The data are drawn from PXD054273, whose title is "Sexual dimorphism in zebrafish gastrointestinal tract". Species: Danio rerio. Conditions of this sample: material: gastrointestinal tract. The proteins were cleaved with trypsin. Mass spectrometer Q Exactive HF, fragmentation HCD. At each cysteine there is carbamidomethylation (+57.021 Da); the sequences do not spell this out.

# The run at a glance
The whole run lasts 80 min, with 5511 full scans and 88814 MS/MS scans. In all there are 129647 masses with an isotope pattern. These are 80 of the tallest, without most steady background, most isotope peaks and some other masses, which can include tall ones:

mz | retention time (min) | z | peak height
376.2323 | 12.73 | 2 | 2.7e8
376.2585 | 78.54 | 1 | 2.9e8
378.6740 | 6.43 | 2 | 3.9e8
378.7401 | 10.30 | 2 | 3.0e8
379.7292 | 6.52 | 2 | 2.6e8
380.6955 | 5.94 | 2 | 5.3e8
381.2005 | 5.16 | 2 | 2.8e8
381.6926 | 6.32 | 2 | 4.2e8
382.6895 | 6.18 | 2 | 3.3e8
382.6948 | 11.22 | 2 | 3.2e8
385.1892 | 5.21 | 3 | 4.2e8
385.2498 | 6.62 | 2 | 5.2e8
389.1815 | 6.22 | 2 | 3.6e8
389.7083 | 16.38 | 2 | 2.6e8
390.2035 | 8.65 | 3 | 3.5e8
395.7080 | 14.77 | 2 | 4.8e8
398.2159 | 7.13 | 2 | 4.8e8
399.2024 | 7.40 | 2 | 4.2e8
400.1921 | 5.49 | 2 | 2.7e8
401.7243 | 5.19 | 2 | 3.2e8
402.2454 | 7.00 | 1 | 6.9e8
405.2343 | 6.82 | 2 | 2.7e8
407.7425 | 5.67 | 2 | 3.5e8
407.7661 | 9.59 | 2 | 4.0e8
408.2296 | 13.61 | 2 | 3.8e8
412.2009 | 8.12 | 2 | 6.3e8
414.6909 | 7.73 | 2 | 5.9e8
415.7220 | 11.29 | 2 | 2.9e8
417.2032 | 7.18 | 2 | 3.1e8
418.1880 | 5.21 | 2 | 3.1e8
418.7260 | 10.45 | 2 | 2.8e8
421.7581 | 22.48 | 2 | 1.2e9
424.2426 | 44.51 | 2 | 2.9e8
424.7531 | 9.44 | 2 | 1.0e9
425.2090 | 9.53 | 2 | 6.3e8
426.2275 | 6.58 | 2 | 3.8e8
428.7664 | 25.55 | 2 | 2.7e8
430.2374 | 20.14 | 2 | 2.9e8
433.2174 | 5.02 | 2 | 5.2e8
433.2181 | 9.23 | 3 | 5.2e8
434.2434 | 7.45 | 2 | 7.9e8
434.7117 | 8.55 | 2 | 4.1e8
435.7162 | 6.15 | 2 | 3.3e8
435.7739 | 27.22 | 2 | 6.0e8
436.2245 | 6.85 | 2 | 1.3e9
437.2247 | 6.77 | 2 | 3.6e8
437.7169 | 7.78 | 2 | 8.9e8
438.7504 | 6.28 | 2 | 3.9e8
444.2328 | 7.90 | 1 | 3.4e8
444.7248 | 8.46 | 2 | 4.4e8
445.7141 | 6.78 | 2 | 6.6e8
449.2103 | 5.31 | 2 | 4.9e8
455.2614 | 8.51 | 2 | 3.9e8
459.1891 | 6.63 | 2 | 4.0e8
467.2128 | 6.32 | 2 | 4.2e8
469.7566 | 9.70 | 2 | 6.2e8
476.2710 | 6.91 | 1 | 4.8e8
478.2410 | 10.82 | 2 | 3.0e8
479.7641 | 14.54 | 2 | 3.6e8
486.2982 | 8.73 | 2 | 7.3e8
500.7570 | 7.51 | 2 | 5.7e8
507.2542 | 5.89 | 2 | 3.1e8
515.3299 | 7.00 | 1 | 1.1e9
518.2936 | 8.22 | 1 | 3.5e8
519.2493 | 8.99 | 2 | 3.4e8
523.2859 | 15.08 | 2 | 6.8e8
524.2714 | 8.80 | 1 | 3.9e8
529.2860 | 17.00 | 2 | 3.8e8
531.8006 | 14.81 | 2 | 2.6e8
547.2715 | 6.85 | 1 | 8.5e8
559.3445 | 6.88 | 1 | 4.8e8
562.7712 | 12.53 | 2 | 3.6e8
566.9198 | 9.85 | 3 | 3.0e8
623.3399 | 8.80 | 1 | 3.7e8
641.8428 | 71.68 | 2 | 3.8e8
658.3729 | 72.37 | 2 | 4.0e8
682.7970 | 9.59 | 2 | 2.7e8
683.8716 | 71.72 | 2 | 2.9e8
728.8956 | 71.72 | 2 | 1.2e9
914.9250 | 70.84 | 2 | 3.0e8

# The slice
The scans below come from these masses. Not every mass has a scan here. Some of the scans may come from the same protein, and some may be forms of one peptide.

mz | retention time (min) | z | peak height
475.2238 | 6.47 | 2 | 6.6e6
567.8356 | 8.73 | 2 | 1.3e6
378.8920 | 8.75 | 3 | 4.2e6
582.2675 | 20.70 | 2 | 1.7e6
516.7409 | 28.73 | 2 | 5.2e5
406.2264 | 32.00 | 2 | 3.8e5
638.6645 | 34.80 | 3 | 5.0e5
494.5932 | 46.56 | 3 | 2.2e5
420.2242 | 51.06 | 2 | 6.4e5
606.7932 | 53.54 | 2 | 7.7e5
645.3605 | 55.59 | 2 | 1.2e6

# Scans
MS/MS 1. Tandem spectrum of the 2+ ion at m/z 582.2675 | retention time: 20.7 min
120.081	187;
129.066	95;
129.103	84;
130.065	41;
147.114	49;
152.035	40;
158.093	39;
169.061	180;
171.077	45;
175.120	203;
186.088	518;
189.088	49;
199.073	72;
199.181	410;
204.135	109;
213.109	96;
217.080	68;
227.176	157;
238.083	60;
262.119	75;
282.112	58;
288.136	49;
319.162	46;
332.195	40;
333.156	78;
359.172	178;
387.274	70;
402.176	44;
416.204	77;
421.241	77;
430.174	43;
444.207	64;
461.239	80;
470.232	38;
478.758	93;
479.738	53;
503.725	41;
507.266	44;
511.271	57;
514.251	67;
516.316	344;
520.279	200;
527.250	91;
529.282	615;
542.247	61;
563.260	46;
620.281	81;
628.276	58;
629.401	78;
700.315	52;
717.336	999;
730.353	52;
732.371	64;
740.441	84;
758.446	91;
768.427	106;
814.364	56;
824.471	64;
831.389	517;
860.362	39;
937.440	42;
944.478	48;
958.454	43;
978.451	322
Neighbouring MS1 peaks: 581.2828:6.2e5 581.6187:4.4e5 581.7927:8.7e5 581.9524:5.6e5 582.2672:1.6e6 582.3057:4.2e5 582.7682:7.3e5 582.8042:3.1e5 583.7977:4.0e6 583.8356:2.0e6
Assignments:
717.336: y6
186.088: b2
831.389: y7
978.451: y8
175.120: y1
120.081: imm(F)
169.061: b2-NH3
359.172: y6^2+
620.281: y5
333.156: b3
262.119: internal FN
814.364: y7-NH3
700.315: y6-NH3
563.260: y4
430.174: b4-NH3
158.093: a2
860.362: b8
Assignment: GQFNPGCVER (0.99)

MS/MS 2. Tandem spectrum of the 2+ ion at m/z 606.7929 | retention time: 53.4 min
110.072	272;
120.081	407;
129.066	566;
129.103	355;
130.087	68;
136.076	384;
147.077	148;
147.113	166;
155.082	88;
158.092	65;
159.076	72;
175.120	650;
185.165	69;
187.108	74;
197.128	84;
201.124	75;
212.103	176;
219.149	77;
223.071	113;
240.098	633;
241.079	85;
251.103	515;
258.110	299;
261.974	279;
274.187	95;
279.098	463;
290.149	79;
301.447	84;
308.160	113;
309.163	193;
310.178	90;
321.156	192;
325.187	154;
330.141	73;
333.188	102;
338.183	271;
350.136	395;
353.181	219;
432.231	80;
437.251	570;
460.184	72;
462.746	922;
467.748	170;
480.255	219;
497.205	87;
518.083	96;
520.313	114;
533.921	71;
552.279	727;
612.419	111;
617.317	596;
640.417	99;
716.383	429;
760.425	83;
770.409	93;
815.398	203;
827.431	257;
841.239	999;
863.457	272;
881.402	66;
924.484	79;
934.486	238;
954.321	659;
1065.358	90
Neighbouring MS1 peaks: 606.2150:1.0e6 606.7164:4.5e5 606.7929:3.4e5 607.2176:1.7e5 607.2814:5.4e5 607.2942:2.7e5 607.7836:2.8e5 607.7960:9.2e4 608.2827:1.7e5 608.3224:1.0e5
Assignments:
175.120: y1
617.317: y5
251.103: a2
279.098: b2
716.383: y6
120.081: imm(F)
350.136: b3
136.076: imm(Y)
863.457: y7
110.072: imm(H)
934.486: y8
480.255: y4
309.163: y5^2+
467.748: y8^2+
333.188: y3
497.205: b4
432.231: y7^2+
158.092: y1-NH3
Assignment: DYAFVHFASR (0.99)

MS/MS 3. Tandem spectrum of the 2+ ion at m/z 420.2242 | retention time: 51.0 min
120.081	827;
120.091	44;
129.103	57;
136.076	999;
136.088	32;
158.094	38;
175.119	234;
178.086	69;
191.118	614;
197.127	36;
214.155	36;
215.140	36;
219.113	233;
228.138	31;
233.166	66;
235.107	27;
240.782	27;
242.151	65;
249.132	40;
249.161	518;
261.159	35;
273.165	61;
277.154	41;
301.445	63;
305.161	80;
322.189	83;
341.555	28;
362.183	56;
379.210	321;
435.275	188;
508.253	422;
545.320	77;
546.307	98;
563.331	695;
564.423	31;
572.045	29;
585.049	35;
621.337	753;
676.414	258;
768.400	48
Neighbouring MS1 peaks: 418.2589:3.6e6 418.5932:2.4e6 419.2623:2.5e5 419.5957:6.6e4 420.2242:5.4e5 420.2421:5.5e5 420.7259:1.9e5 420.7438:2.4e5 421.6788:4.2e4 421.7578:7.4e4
Assignments:
120.081: imm(F)
621.337: y5
191.118: a2
508.253: y4
379.210: y3
175.119: y1
219.113: b2
322.189: y2
305.161: y2-NH3
233.166: internal FL-CO
362.183: y3-NH3
768.400: y6
158.094: y1-NH3
261.159: internal FL
Assignment: AFLEGFR (0.99)

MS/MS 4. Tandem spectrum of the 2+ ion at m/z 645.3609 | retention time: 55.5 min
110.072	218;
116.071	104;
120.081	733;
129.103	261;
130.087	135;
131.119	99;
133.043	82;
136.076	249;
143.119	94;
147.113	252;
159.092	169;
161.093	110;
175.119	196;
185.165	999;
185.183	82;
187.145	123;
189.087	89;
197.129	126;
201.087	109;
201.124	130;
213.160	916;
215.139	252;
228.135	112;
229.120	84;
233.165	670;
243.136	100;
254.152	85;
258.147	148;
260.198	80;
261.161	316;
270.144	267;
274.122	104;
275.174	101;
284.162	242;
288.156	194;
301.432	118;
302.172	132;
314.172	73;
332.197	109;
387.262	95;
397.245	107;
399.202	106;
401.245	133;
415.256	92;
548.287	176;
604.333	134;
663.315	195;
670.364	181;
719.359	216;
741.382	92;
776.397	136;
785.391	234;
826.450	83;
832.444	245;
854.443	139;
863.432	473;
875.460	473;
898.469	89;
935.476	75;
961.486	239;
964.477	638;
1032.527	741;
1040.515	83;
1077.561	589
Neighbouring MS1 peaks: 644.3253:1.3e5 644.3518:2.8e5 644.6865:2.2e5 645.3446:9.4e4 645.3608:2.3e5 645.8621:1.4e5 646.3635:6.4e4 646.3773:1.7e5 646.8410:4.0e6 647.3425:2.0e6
Assignments:
185.165: a2
213.160: b2
964.477: y8
1077.561: y9
863.432: y7
129.103: y1-H2O
147.113: y1
284.162: internal ITS-H2O
663.315: y5
548.287: y4
258.147: y2-NH3
776.397: y6
130.087: y1-NH3
302.172: internal ITS
275.174: y2
415.256: internal ITSL
133.043: imm(C(cam))
Assignment: IVITSLDCLQK (0.99)

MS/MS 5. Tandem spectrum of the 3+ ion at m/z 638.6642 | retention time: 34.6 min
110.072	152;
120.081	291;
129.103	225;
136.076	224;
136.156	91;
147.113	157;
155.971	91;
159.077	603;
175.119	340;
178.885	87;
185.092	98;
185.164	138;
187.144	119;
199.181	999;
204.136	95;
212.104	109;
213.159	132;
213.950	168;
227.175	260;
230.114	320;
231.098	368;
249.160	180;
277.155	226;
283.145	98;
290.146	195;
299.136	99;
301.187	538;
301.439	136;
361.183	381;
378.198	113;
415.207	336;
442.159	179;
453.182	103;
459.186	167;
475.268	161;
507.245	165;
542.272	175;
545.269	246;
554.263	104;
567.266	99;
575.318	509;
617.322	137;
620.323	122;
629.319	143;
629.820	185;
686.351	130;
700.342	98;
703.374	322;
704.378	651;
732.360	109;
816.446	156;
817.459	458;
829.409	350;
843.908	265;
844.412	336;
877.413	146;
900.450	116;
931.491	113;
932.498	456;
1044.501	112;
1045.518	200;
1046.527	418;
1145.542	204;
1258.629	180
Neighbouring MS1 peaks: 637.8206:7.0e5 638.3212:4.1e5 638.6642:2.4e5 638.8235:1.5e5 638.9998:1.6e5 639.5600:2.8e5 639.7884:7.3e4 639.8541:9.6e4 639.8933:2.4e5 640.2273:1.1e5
Assignments:
199.181: a2
301.187: y3
829.409: y8
844.412: y17^2+ iso1
415.207: y8^2+
843.908: y17^2+
227.175: b2
129.103: y1-H2O
136.076: imm(Y)
1145.542: y12
629.820: y13^2+
1258.629: y13
147.113: y1
110.072: imm(H)
617.322: y6
900.450: y9
1044.501: y11
732.360: y7
204.136: y2
Assignment: LIAYGHLTGSAPDNTTPGK as its M+1 isotope (0.99)

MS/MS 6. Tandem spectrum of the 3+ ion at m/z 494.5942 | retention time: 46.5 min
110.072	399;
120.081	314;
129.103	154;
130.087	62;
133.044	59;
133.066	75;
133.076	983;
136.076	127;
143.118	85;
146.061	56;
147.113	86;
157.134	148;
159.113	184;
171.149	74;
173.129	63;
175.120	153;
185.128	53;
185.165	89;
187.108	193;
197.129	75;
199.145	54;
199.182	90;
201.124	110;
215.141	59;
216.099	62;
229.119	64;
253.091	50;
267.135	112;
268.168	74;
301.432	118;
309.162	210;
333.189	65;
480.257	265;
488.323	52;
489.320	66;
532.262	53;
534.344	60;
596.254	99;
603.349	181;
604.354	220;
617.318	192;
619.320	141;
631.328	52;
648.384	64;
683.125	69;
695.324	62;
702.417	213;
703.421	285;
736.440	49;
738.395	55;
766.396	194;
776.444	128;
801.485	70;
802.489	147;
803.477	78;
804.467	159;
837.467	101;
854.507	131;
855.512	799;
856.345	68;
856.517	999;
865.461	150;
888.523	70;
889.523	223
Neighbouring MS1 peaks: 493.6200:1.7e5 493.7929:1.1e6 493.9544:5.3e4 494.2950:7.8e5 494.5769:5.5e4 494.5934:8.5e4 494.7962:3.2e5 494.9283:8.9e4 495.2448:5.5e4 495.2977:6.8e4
Relative to scan 2, this peptide measures about 269.19 Da heavier. Shared peaks include scan 2's y1, y3, y4, y5 and y5^2+. Shifted by that mass: that scan's b3 to 619.320 (b5 here), b4 to 766.396 (b6 here).
Assignments:
110.072: imm(H)
120.081: imm(F)
480.257: y4
309.162: y5^2+
766.396: b6
617.318: y5
175.120: y1
865.461: b7
619.320: b5
136.076: imm(Y)
837.467: a7
333.189: y3
738.395: a6
Assignment: IRDYAFVHFASR (0.99)

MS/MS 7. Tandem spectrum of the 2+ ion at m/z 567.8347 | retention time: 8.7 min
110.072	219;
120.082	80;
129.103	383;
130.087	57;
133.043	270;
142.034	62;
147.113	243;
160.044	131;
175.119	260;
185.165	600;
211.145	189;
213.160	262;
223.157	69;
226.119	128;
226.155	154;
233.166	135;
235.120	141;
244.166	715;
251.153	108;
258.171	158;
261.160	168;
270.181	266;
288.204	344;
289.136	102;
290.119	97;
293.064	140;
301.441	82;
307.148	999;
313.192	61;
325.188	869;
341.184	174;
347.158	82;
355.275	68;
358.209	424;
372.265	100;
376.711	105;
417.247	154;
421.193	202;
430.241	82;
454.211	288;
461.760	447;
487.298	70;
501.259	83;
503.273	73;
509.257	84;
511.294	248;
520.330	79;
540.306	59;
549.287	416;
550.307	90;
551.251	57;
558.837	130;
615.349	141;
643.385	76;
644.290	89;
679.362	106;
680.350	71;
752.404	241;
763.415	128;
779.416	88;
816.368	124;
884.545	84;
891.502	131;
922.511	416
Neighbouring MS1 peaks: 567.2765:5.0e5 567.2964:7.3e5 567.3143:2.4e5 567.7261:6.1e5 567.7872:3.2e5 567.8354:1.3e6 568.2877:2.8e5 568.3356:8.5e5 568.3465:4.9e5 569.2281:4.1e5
Assignments:
244.166: y2
185.165: a2
461.760: y8^2+
922.511: y8
129.103: y1-H2O
270.181: b3
213.160: b2
511.294: y9^2+
147.113: y1
752.404: y6
110.072: imm(H)
341.184: internal DKP
226.155: y2-H2O
615.349: y5
891.502: b8
558.837: p-H2O^2+
763.415: b7
376.711: y6^2+
372.265: y3
520.330: b5
130.087: y1-NH3
Assignment: LVGLHQDKPK (0.99)

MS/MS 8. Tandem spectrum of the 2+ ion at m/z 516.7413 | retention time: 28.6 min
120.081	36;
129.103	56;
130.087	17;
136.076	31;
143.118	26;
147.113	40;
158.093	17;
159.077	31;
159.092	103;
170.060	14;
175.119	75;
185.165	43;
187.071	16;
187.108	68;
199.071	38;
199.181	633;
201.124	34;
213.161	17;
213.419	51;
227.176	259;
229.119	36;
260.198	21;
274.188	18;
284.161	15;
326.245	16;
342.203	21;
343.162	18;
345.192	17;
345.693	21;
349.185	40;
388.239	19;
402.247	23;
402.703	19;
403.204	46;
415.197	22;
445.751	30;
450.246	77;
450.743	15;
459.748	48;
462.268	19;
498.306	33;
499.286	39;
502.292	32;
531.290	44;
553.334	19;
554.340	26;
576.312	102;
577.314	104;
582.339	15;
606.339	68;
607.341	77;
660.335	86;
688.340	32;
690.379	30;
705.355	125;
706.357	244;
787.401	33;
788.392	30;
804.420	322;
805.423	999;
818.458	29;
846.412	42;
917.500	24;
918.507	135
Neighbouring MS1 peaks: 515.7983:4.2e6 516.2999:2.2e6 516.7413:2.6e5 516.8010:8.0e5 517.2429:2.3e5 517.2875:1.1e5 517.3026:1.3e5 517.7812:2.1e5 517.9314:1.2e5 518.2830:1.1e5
Assignments:
159.092: imm(W)
660.335: y5
175.119: y1
531.290: y4
846.412: y6
159.077: a2
402.247: y3
415.197: y6-NH3^2+
158.093: y1-NH3
187.071: b2
Assignment: DAWEEVQR (0.90)

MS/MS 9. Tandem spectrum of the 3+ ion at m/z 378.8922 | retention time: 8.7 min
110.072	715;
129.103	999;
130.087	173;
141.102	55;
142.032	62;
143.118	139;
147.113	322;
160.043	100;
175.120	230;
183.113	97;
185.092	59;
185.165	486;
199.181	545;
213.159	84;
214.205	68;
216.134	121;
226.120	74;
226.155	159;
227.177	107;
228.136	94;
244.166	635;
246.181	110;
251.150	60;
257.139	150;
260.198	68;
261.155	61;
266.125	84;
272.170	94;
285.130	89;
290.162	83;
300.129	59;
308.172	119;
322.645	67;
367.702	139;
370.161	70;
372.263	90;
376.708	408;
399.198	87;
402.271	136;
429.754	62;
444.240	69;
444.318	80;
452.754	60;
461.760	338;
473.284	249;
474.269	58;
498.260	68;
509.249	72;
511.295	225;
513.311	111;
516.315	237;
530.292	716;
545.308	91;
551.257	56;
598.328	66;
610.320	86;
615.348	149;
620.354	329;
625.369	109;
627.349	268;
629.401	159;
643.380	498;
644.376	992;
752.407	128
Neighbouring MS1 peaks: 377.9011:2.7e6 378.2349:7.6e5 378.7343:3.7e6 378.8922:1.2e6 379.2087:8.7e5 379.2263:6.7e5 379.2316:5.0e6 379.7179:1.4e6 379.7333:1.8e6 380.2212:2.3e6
The same neutral mass as scan 7, at another charge and at about the same time. Shared peaks include that scan's y1, y2, y3, y5, y6, y6^2+, y8^2+ and y9^2+.
Assignments:
129.103: y1-H2O
110.072: imm(H)
244.166: y2
185.165: a2
376.708: y6^2+
461.760: y8^2+
147.113: y1
511.295: y9^2+
130.087: y1-NH3
226.155: y2-H2O
615.348: y5
367.702: y6-H2O^2+
752.407: y6
308.172: internal GLH
372.263: y3
213.159: b2
509.249: internal HQDK
452.754: y8-H2O^2+
Assignment: LVGLHQDKPK (0.99)

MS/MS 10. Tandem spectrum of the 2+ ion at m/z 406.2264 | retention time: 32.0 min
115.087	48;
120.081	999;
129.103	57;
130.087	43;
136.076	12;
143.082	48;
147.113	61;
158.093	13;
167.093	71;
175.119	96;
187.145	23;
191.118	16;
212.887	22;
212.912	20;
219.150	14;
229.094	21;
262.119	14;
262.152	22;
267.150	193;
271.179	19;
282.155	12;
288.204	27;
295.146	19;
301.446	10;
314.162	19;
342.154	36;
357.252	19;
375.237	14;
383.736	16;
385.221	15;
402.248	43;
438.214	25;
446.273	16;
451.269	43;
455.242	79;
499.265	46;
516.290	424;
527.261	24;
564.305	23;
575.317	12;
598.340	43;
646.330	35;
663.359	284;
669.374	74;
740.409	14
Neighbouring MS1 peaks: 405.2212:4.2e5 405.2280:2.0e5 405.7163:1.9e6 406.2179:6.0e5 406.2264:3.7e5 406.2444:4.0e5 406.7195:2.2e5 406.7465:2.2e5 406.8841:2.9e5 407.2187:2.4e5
Assignments:
120.081: imm(F)
175.119: y1
669.374: y5
143.082: b2
115.087: a2
451.269: y3
598.340: y4
288.204: y2
271.179: y2-NH3
740.409: y6
158.093: y1-NH3
136.076: imm(Y)
Assignment: AAAFYIR (0.99)

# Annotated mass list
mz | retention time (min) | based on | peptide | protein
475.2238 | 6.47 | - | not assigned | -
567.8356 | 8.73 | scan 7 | LVGLHQDKPK | von Willebrand factor A domain-containing protein 7 isoform X1 (A0A8M1REV5)
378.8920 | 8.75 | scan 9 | LVGLHQDKPK | von Willebrand factor A domain-containing protein 7 isoform X1 (A0A8M1REV5)
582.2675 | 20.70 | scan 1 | GQFNPGCVER | rbm47
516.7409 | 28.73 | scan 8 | DAWEEVQR | arfgef1
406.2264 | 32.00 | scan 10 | AAAFYIR | mau2
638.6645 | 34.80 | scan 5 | LIAYGHLTGSAPDNTTPGK as its M+1 isotope | arfgef1
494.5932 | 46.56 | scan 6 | IRDYAFVHFASR | rbm47
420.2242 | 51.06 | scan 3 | AFLEGFR | a variant or close relative of arfgef1
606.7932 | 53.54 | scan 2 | DYAFVHFASR | rbm47
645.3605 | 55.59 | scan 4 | IVITSLDCLQK | arfgef1

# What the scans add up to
- Scans 1, 2 and 6: 3 peptides of RNA-binding protein 47 (rbm47, A0A8M1NHK4). These scans cover residues 278-287 and 291-302 of its 600 residues.
- Scans 3, 4, 5 and 8: 4 peptides of ADP-ribosylation factor guanine nucleotide-exchange factor 1 (brefeldin A-inhibited) (arfgef1, A0A2R8Q904) or of its close relatives.